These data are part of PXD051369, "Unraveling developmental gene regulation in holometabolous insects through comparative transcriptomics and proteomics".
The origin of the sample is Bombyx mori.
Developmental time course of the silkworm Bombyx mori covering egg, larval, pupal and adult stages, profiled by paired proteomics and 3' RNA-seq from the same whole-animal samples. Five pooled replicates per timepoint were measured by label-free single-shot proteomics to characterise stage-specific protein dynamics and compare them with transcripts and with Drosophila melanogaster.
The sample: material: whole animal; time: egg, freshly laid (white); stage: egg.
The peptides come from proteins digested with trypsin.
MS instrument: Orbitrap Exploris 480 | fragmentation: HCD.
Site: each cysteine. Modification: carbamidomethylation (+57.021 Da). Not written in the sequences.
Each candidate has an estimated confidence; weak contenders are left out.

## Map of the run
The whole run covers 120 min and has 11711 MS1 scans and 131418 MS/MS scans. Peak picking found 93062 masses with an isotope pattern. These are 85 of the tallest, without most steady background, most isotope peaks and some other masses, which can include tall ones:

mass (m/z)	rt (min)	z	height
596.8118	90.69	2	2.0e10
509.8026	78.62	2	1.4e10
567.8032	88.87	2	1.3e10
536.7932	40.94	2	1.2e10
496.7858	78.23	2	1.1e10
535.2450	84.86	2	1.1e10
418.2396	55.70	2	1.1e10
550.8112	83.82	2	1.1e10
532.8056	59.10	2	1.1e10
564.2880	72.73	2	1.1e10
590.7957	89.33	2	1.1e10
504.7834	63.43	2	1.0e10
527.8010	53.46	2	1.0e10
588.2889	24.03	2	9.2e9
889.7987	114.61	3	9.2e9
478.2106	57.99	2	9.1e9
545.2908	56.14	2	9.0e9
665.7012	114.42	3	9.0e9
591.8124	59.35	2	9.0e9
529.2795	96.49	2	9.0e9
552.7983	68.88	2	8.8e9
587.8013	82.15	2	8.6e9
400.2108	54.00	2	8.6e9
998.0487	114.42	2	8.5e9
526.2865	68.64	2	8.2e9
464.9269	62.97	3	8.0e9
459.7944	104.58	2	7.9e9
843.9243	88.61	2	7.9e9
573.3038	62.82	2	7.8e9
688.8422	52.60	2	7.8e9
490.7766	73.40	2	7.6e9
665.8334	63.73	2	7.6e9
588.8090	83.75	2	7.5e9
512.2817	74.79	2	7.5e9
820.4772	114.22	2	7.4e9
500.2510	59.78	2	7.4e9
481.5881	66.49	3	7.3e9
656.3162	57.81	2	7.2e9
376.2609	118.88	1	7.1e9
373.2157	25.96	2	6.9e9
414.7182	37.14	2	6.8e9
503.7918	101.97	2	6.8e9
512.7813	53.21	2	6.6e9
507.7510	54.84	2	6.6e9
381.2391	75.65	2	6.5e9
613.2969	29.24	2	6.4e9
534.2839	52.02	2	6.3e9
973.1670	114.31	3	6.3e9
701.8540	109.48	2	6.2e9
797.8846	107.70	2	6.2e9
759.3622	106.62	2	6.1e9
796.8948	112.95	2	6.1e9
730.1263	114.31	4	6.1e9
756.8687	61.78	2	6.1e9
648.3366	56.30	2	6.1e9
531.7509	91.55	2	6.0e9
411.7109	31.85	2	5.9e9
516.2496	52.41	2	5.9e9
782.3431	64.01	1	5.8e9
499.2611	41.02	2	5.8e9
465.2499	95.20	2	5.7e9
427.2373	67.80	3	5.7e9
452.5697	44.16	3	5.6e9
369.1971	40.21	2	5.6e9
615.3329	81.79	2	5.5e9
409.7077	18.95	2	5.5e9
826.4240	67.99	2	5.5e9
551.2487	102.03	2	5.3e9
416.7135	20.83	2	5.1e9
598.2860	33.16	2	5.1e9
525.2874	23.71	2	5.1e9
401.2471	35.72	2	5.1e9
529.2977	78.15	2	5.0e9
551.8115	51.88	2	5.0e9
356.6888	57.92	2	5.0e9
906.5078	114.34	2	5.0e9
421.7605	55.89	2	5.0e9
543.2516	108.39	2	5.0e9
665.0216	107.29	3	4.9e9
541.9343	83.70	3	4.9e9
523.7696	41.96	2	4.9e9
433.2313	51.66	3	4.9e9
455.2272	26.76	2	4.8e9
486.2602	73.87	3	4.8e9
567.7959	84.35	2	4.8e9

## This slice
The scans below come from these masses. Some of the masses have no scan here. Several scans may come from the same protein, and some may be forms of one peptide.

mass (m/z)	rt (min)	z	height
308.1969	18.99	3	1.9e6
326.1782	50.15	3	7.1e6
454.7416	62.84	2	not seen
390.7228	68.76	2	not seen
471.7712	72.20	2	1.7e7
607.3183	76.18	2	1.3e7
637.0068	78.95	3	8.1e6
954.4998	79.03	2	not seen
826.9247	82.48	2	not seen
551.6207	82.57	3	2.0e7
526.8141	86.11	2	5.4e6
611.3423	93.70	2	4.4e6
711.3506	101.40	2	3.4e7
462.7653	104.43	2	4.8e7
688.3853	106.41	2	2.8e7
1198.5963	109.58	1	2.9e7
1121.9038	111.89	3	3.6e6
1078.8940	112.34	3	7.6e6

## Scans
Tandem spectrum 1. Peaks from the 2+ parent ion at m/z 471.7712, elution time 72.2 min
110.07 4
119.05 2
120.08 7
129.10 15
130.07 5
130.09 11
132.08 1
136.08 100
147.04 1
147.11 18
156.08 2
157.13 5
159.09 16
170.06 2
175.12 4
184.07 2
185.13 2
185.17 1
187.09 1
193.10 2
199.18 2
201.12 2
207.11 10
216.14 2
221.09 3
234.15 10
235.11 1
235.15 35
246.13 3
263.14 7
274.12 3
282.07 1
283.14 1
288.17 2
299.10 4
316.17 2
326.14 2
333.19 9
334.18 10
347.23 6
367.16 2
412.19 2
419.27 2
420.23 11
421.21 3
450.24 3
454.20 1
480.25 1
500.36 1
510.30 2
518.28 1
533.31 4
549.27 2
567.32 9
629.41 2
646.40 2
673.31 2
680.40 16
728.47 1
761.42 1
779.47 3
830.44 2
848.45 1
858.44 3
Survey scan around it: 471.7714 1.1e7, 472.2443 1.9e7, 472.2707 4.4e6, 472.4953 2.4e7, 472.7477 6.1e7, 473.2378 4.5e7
Candidate: YVIGYLSK, almost certain
Peak assignments: y1-H2O 129.10 | y1-NH3 130.09 | immonium Y 136.08 | y1 147.11 | internal GY-CO 193.10 | internal LS 201.12 | y2-H2O 216.14 | internal GY 221.09 | y2 234.15 | a2 235.15 | b2 263.14 | internal IGY 334.18 | y3 347.23 | internal GYLS 421.21 | y4 510.30 | y5 567.32 | y6 680.40 | y7 779.47

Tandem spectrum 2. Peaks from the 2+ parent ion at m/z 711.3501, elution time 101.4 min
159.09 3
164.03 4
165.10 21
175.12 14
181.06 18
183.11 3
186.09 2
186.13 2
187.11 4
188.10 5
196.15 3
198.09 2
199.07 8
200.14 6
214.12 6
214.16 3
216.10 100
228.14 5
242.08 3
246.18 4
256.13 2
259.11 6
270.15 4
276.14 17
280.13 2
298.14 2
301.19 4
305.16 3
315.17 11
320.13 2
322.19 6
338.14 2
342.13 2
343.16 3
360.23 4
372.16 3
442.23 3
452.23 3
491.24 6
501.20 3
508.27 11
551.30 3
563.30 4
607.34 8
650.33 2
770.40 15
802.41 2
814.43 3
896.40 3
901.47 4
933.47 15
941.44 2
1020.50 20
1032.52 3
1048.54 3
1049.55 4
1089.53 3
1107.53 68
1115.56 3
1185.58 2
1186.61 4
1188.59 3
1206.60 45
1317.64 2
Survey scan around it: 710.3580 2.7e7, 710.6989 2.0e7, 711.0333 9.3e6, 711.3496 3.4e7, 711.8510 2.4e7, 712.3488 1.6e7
Candidate: SQVSSYYVWFR, almost certain
Peak assignments: immonium W 159.09 | y1 175.12 | internal VS 187.11 | a2 188.10 | b2-H2O 198.09 | b2-NH3 199.07 | internal QV-CO 200.14 | b2 216.10 | internal QV 228.14 | b3-NH3 298.14 | y2-NH3 305.16 | b3 315.17 | internal SSY-H2O 320.13 | y2 322.19 | internal SSY 338.14 | y3-NH3 491.24 | internal SSYY 501.20 | y3 508.27 | y4 607.34 | y5 770.40 | y6 933.47 | y7 1020.50 | y8-H2O 1089.53 | y8 1107.53 | y9-H2O 1188.59 | y9 1206.60 | y10-NH3 1317.64
Probably mixed in: FQVNIDVQHFSPDEINVK (3+), giving y2 246.18 | b2 276.14 | y3 360.23 | y7 814.43 | y8 901.47 | y9 1048.54

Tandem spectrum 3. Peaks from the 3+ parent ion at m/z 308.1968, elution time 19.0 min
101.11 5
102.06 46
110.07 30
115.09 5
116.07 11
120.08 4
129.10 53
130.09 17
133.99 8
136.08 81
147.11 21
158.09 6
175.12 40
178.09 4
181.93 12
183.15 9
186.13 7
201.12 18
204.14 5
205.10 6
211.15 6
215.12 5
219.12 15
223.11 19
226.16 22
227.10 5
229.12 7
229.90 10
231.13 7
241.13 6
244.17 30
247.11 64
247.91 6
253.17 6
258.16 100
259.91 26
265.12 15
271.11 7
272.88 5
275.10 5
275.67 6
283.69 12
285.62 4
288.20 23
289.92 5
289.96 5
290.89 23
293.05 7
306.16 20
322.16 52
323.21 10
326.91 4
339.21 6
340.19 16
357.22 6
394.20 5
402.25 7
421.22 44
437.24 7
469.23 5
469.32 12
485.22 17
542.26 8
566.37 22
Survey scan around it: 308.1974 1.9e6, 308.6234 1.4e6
Candidate: KVEPPKPK, highly likely
Peak assignments: a1 101.11 | immonium E 102.06 | y1-H2O 129.10 | y1-NH3 130.09 | y1 147.11 | b2-NH3 211.15 | y2-H2O 226.16 | y2 244.17 | y5 2+ 283.69 | b3-H2O 339.21 | b3-NH3 340.19 | b3 357.22 | b4-NH3 437.24 | y4 469.32 | y5 566.37

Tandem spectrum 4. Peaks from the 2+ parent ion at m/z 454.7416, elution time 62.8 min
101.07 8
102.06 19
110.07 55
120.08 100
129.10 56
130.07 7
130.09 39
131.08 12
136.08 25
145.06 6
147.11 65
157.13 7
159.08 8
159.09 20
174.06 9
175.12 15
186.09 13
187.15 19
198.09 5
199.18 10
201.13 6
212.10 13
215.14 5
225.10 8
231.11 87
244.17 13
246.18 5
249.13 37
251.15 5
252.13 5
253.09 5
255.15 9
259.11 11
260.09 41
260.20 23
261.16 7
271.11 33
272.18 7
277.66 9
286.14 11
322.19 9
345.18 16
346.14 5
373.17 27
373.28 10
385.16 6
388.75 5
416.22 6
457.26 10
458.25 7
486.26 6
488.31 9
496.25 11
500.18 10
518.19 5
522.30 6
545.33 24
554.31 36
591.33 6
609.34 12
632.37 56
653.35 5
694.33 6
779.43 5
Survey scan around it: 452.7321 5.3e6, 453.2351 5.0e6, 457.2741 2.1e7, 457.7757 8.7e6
Candidate: EFSGDLIK, almost certain
Peak assignments: a1 102.06 | immonium F 120.08 | y1-H2O 129.10 | y1-NH3 130.09 | y1 147.11 | a2 249.13 | b2-H2O 259.11 | internal SGD 260.09 | y2 260.20 | internal GDL 286.14 | b3-H2O 346.14 | internal SGDL 373.17 | y4 488.31 | b5-H2O 518.19 | y5 545.33 | y6 632.37 | y7 779.43

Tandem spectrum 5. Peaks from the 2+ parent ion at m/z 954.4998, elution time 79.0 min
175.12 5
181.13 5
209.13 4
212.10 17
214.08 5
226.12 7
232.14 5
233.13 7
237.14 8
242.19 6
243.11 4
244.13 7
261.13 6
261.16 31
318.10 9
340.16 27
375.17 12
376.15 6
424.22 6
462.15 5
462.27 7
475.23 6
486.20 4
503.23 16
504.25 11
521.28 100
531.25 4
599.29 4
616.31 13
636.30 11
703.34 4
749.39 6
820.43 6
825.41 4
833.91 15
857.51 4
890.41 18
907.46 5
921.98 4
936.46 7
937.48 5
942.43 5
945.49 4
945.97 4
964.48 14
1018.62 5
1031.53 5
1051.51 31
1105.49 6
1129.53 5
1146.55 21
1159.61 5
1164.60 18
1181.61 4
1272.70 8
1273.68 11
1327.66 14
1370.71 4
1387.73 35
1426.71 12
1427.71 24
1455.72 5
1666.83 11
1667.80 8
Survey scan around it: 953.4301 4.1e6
Candidate: KLPNQYLSGSALDPYNK, almost certain
Peak assignments: internal PN 212.10 | internal PY-CO 233.13 | b2 242.19 | internal NQ 243.11 | y2-NH3 244.13 | internal PY 261.13 | y2 261.16 | internal PNQ 340.16 | internal PYN 375.17 | internal DPY 376.15 | y3 424.22 | internal PNQY 503.23 | y4-NH3 504.25 | y4 521.28 | internal PNQYL 616.31 | y5 636.30 | internal PNQYLS 703.34 | y6 749.39 | y7 820.43 | y15-NH3 2+ 825.41 | y15 2+ 833.91 | b7 857.51 | y8 907.46 | p-H2O 2+ 945.49 | y9 964.48 | y10 1051.51 | b11 1159.61 | y11 1164.60 | b12 1272.70 | y12 1327.66 | b13-NH3 1370.71 | b13 1387.73 | y13 1455.72 | y15 1666.83

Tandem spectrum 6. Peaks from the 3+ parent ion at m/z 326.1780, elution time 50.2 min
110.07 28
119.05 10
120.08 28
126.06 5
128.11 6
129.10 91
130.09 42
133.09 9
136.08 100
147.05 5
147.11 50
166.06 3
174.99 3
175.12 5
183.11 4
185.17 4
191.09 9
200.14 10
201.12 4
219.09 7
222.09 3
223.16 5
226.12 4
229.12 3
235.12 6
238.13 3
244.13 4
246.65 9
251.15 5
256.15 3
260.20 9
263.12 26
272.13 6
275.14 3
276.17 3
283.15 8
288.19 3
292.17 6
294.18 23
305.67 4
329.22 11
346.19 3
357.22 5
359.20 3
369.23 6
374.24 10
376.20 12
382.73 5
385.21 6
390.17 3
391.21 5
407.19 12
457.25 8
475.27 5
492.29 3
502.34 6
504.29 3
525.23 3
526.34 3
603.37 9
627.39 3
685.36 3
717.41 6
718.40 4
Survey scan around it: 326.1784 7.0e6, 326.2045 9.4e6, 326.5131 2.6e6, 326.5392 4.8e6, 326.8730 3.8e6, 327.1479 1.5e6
Candidate: YKDIYFK, highly likely
Peak assignments: immonium F 120.08 | y1-H2O 129.10 | y1-NH3 130.09 | immonium Y 136.08 | y1 147.11 | b2-NH3 275.14 | y2-H2O 276.17 | b2 292.17 | y2 294.18 | internal KDI 357.22 | b3-NH3 390.17 | b3 407.19 | y3 457.25 | y5 685.36

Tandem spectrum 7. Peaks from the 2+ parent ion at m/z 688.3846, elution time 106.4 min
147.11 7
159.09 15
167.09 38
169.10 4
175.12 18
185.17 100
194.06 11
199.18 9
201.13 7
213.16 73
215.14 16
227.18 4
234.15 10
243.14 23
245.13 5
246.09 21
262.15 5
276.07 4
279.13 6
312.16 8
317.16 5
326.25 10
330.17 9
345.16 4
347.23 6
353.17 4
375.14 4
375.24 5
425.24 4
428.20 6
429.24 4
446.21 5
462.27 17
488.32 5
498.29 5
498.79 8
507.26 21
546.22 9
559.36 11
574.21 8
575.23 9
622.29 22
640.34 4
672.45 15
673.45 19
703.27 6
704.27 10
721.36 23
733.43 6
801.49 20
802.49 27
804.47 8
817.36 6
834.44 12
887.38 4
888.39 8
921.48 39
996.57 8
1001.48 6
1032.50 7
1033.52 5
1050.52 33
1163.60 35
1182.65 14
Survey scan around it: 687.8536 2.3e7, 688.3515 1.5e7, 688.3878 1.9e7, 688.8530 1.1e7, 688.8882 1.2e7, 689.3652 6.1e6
Candidate: VIIESLVDCLSK, almost certain
Peak assignments: y1 147.11 | a2 185.17 | internal II-CO 199.18 | internal SL 201.13 | b2 213.16 | internal IE-CO 215.14 | internal II 227.18 | y2 234.15 | internal IE 243.14 | internal DC 276.07 | internal IES-H2O 312.16 | b3 326.25 | internal IES 330.17 | y3 347.23 | internal VDC 375.14 | internal ESLV 429.24 | y4 507.26 | y5 622.29 | y6 721.36 | y7 834.44 | y8 921.48 | y9-H2O 1032.50 | y9 1050.52 | y10 1163.60

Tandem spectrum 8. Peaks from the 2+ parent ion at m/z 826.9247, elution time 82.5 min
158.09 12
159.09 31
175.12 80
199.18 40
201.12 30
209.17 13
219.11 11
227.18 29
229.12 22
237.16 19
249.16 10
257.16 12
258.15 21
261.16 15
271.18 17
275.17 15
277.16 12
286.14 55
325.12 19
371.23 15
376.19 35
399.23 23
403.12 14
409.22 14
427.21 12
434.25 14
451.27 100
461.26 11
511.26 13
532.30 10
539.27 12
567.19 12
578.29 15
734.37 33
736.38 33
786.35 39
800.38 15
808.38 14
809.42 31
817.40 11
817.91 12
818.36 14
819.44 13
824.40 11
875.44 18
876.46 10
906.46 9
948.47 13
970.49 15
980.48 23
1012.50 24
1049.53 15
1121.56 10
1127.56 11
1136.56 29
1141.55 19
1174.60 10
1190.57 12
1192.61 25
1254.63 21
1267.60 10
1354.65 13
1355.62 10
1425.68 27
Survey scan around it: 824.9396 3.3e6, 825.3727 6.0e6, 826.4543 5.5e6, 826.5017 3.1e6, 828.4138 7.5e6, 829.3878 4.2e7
Candidate: DLGILEHSQQAWQK, almost certain
Peak assignments: immonium W 159.09 | a2 201.12 | b2 229.12 | y2-H2O 257.16 | a3 258.15 | y2 275.17 | b3 286.14 | a4 371.23 | b4 399.23 | y3 461.26 | y7 875.44 | y8 1012.50 | b10 1121.56 | y9 1141.55 | b11-H2O 1174.60 | b11 1192.61 | y10 1254.63

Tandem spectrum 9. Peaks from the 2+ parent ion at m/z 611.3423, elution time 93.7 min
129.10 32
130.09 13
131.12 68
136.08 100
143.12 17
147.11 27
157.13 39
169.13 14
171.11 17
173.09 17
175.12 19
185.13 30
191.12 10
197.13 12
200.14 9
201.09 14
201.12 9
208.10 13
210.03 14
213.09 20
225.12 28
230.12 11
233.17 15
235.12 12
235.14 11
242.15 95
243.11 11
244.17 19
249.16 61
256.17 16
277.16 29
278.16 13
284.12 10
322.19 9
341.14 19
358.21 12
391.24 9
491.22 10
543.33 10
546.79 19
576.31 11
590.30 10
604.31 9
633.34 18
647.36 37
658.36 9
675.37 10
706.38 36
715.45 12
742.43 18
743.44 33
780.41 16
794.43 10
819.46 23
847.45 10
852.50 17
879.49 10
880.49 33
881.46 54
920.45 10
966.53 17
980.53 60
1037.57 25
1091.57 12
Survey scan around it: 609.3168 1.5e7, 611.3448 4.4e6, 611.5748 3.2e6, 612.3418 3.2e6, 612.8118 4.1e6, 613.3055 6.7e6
Candidate: LQVTFNQLMK, almost certain
Peak assignments: y1-H2O 129.10 | y1-NH3 130.09 | y1 147.11 | b2-NH3 225.12 | b2 242.15 | y2 278.16 | y3 391.24 | internal TFNQ 491.22 | y5 633.34 | y6 780.41 | y7 881.46 | y8 980.53 | y9-NH3 1091.57
Probably mixed in: AIAFLSTETIR (2+), giving y1 175.12 | b2 185.13 | b3 256.17 | y6 706.38 | y7 819.46 | y8 966.53 | y9 1037.57

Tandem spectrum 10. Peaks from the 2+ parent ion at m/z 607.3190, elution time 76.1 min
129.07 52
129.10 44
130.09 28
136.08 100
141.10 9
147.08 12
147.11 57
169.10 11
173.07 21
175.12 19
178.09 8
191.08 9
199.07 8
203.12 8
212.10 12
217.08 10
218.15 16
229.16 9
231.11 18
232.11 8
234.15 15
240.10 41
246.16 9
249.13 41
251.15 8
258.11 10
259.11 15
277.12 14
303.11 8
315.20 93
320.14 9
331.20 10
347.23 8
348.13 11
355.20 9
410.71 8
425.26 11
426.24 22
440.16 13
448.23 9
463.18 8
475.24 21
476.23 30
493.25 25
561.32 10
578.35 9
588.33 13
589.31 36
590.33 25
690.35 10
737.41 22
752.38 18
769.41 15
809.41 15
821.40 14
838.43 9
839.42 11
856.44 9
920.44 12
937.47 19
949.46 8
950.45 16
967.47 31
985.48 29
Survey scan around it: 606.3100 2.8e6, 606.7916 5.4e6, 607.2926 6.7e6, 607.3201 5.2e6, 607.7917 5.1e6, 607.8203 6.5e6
Candidate: QQVHIYSEIP, highly likely
Peak assignments: immonium Y 136.08 | y2 229.16 | b2-NH3 240.10 | b4-H2O 475.24 | b4-NH3 476.23 | b4 493.25 | b5-H2O 588.33 | b5-NH3 589.31 | b6-NH3 752.38 | b6 769.41 | b7-H2O 838.43 | b7-NH3 839.42 | b7 856.44 | b8-H2O 967.47 | b8 985.48

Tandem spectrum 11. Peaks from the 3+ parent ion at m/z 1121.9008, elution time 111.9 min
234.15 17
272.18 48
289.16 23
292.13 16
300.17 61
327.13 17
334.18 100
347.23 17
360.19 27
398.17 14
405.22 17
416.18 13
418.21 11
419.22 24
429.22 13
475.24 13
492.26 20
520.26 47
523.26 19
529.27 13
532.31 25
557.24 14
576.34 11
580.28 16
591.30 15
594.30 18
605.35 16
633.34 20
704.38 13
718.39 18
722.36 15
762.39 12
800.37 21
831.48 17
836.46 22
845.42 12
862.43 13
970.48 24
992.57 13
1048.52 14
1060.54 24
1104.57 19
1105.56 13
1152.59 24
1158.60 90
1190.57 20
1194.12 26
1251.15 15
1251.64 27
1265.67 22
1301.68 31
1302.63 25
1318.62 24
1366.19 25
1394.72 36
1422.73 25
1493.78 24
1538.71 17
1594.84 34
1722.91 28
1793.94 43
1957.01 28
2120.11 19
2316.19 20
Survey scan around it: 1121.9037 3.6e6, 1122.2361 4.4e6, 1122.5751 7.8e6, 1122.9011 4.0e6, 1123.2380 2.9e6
Candidate: GYLWLETNAPVYYAQTVEICRPYTQLSK, almost certain
Peak assignments: y2 234.15 | internal LW-CO 272.18 | internal LW 300.17 | b3 334.18 | y3 347.23 | internal PVY 360.19 | internal ETNA 416.18 | internal WLE 429.22 | a4 492.26 | b4 520.26 | internal PVYY 523.26 | y5 576.34 | internal PVYYA 594.30 | a5 605.35 | b5 633.34 | internal PVYYAQ 722.36 | b6 762.39 | y7 836.46 | b7-H2O 845.42 | y16-NH3 2+ 970.48 | y8 992.57 | b9 1048.52 | y17 2+ 1060.54 | y9 1152.59 | y19 2+ 1158.60 | y20 2+ 1194.12 | y21 2+ 1251.15 | y10 1265.67 | y22 2+ 1301.68 | y23 2+ 1366.19 | y11 1394.72 | y24 2+ 1422.73 | y12 1493.78 | y13 1594.84 | y14 1722.91 | y15 1793.94 | y16 1957.01 | y17 2120.11 | y19 2316.19

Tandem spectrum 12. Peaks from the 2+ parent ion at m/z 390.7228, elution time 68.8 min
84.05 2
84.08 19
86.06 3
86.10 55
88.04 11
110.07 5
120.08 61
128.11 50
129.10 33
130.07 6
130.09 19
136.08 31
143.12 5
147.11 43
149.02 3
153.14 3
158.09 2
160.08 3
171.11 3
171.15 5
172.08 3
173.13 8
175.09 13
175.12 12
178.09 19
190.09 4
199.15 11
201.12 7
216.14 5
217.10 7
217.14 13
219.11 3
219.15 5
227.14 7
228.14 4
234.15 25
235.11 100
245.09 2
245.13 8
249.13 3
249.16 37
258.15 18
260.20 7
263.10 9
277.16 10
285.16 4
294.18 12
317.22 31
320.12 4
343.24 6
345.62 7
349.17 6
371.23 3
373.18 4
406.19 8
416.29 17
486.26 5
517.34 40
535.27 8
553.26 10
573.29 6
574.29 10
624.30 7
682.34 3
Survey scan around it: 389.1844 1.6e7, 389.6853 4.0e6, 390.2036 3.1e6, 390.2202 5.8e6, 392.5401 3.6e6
Candidate: DFTVGLK with an M+1 precursor, almost certain
Peak assignments: immonium K-NH3 84.08 | immonium L/I 86.10 | a1 88.04 | immonium F 120.08 | y1-H2O 129.10 | y1-NH3 130.09 | internal GL-CO 143.12 | y1 147.11 | internal GL 171.11 | internal TV-CO 173.13 | internal TV 201.12 | a2 235.11 | b2-H2O 245.09 | internal FT 249.13 | internal TVG 258.15 | y2 260.20 | b2 263.10 | y3 317.22 | internal TVGL 371.23 | y4 416.29 | y5 517.34

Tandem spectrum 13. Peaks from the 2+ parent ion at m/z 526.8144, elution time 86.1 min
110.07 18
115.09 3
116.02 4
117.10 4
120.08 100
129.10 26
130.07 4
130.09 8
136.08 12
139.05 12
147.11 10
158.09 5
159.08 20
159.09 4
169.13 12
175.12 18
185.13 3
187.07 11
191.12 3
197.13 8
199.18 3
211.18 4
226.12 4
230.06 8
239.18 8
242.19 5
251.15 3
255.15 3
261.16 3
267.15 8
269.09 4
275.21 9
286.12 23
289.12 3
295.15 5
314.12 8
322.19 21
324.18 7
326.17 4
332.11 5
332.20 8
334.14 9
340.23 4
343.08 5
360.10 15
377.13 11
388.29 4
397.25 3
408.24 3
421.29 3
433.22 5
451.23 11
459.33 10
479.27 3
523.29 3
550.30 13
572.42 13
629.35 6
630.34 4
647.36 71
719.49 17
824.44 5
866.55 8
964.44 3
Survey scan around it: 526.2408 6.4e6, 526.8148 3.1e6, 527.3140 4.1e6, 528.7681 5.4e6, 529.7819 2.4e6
Candidate: DAFFIALKK, almost certain
Peak assignments: immonium F 120.08 | y1-H2O 129.10 | y1-NH3 130.09 | y1 147.11 | a2 159.08 | b2 187.07 | y2 275.21 | internal FIA 332.20 | b3 334.14 | y3 388.29 | y4 459.33 | y5 572.42 | y6 719.49 | y7 866.55

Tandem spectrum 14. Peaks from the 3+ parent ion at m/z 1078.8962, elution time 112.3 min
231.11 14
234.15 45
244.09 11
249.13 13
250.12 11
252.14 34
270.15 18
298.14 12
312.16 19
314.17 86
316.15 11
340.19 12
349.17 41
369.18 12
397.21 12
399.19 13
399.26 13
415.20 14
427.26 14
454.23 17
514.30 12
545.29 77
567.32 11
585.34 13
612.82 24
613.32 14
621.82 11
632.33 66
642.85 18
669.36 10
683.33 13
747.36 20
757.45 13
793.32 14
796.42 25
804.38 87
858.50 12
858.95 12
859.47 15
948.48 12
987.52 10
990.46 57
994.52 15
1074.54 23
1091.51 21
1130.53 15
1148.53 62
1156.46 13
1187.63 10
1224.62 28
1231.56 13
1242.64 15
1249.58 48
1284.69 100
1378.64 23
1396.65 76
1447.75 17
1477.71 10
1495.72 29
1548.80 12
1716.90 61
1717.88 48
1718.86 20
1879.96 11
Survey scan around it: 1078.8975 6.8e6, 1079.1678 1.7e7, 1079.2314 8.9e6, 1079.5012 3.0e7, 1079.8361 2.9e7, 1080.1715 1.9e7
Candidate: IPIEVEDPTFTIYPATYPLSETPDELKR, highly likely
Peak assignments: internal PAT-H2O 252.14 | internal PAT 270.15 | internal PIE 340.19 | y11 2+ 642.85 | internal PIEVED 683.33 | b7 796.42 | y15 2+ 858.95 | y8 987.52 | b9 994.52 | y9 1074.54 | y10 1187.63 | b11-H2O 1224.62 | b11 1242.64 | y11 1284.69 | y12 1447.75 | y13 1548.80 | y15 1716.90 | y16 1879.96
Probably mixed in: VVDLSASFEGSQDQNYVFTGTWGDSPVDSK (3+), giving y2 234.15 | b3 314.17 | y3 349.17 | b4 427.26 | y5 545.29 | y6 632.33 | y7 747.36 | y8 804.38 | b9 948.48 | y9 990.46 | y10 1091.51 | y11 1148.53 | y12 1249.58 | y13 1396.65 | y14 1495.72

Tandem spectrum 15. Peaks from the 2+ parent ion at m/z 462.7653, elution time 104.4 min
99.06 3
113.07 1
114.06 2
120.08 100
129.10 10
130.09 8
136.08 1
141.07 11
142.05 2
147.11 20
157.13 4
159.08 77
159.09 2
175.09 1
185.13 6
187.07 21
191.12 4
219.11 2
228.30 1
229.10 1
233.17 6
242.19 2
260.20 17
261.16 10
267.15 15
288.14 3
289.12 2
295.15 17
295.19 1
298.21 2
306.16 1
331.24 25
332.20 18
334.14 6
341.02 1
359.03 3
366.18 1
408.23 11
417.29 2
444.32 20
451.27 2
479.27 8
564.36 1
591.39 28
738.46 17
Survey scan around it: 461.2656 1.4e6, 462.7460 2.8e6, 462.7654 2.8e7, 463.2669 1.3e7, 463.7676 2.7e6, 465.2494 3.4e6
Relative to scan 13, this peptide measures about 128.10 Da lighter. The peaks in common include scan 13's b2, b3 and y1. Shifted by that mass: that scan's y3 to 260.20 (y2 here), y4 to 331.24 (y3 here), y5 to 444.32 (y4 here), y6 to 591.39 (y5 here), y7 to 738.46 (y6 here).
Candidate: DAFFIALK, almost certain
Peak assignments: immonium F 120.08 | y1-H2O 129.10 | y1-NH3 130.09 | y1 147.11 | internal IA-CO 157.13 | a2 159.08 | internal IA 185.13 | b2 187.07 | internal AF-CO 191.12 | internal AF 219.11 | internal FI-CO 233.17 | y2-H2O 242.19 | y2 260.20 | internal FI 261.16 | internal FF-CO 267.15 | internal FF 295.15 | internal IAL 298.21 | y3 331.24 | internal FIA 332.20 | b3 334.14 | internal AFF 366.18 | internal FFI 408.23 | y4 444.32 | internal AFFI 479.27 | y5 591.39 | y6 738.46

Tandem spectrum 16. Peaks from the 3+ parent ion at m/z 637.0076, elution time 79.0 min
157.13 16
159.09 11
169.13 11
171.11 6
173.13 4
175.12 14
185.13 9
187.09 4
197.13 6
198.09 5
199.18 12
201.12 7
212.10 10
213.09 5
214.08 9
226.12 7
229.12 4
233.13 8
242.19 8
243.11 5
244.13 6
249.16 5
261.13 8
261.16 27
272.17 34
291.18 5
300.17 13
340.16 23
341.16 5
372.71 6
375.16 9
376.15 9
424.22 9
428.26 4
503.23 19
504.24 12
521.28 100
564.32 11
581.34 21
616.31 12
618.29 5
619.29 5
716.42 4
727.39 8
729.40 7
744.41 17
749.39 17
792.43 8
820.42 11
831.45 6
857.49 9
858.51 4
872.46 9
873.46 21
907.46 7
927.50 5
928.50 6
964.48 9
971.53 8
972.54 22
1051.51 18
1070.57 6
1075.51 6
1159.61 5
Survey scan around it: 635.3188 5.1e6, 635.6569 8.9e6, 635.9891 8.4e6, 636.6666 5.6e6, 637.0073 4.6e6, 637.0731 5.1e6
Candidate: KLPNQYLSGSALDPYNK with an M+1 precursor, almost certain
Peak assignments: internal AL-CO 157.13 | internal LS-CO 173.13 | internal AL 185.13 | internal LS 201.12 | internal PN 212.10 | internal DP 213.09 | internal LD 229.12 | internal PY-CO 233.13 | b2 242.19 | internal NQ 243.11 | y2-NH3 244.13 | internal PY 261.13 | y2 261.16 | b5 2+ 291.18 | internal PNQ 340.16 | b6 2+ 372.71 | internal DPY 376.15 | y3 424.22 | internal PNQY 503.23 | y4-NH3 504.24 | y4 521.28 | b5-NH3 564.32 | b5 581.34 | internal PNQYL 616.31 | y5-H2O 618.29 | y5-H2O isotope 619.29 | b6-NH3 727.39 | b6 744.41 | y6 749.39 | y7 820.42 | b7 857.49 | y8 907.46 | b8-NH3 927.50 | b8-NH3 isotope 928.50 | y9 964.48 | y10 1051.51 | b10-H2O 1070.57 | b11 1159.61

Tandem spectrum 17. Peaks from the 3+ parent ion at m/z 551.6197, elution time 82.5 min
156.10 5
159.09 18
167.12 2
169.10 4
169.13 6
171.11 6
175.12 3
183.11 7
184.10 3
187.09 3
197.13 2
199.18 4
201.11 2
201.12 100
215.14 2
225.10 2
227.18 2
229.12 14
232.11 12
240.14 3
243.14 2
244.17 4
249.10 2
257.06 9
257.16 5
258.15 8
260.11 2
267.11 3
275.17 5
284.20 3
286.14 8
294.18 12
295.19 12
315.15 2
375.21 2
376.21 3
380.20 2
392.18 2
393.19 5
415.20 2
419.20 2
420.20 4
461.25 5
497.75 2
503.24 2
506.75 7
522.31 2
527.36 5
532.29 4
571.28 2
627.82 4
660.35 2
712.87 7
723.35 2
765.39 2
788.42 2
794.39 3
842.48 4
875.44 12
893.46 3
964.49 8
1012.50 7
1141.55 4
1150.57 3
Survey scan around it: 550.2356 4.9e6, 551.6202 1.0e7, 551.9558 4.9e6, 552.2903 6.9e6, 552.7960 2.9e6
The same neutral mass as scan 8, in a different charge state and at about the same time. The peaks in common include that scan's b2, b3, y2, y3, y7, y8 and y9.
Candidate: DLGILEHSQQAWQK, almost certain
Peak assignments: immonium W 159.09 | internal LG 171.11 | internal IL-CO 199.18 | a2 201.12 | internal LE-CO 215.14 | internal HS 225.10 | internal IL 227.18 | b2 229.12 | internal LE 243.14 | internal EH-H2O 249.10 | y2-H2O 257.16 | a3 258.15 | internal EH 267.11 | y2 275.17 | internal LGI 284.20 | b3 286.14 | internal WQ 315.15 | internal LEH 380.20 | internal SQQA 415.20 | y3 461.25 | y8-H2O 2+ 497.75 | y8 2+ 506.75 | y4 532.29 | y9 2+ 571.28 | y10 2+ 627.82 | y5 660.35 | y12 2+ 712.87 | y6 788.42 | y7 875.44 | y8 1012.50 | y9 1141.55

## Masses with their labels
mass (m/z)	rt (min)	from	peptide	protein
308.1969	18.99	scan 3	KVEPPKPK	Transmembrane protein 214 (A0A8R1WLS5)
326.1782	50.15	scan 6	YKDIYFK	Transmembrane protein 214 (A0A8R1WLS5)
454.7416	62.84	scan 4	EFSGDLIK	Transmembrane protein 214 (A0A8R1WLS5)
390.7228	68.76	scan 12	DFTVGLK with an M+1 precursor	Transmembrane protein 214 (A0A8R1WLS5)
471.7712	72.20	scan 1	YVIGYLSK	Transmembrane protein 214 (A0A8R1WLS5)
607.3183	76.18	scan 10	QQVHIYSEIP	Transmembrane protein 214 (A0A8R1WLS5)
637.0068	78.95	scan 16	KLPNQYLSGSALDPYNK with an M+1 precursor	Transmembrane protein 214 (A0A8R1WLS5)
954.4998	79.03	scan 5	KLPNQYLSGSALDPYNK	Transmembrane protein 214 (A0A8R1WLS5)
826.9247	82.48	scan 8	DLGILEHSQQAWQK	Transmembrane protein 214 (A0A8R1WLS5)
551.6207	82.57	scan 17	DLGILEHSQQAWQK	Transmembrane protein 214 (A0A8R1WLS5)
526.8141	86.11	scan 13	DAFFIALKK	Transmembrane protein 214 (A0A8R1WLS5)
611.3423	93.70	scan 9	LQVTFNQLMK	Transmembrane protein 214 (A0A8R1WLS5)
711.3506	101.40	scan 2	SQVSSYYVWFR	Transmembrane protein 214 (A0A8R1WLS5)
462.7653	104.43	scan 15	DAFFIALK	Transmembrane protein 214 (A0A8R1WLS5)
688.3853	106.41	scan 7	VIIESLVDCLSK	Transmembrane protein 214 (A0A8R1WLS5)
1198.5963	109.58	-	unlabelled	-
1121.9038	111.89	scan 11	GYLWLETNAPVYYAQTVEICRPYTQLSK	Transmembrane protein 214 (A0A8R1WLS5)
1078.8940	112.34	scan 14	IPIEVEDPTFTIYPATYPLSETPDELKR	Transmembrane protein 214 (A0A8R1WLS5)

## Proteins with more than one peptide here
- Scans 1, 2, 3, 4, 5, 6, 7, 8, 9, 10, 11, 12, 13, 14, 15, 16 and 17: 15 peptides of Transmembrane protein 214 (A0A8R1WLS5). These scans cover residues 77-84, 131-158, 246-252, 270-277, 312-319, 324-330, 336-374, 499-512, 520-556 and 643-663 of its 663 residues.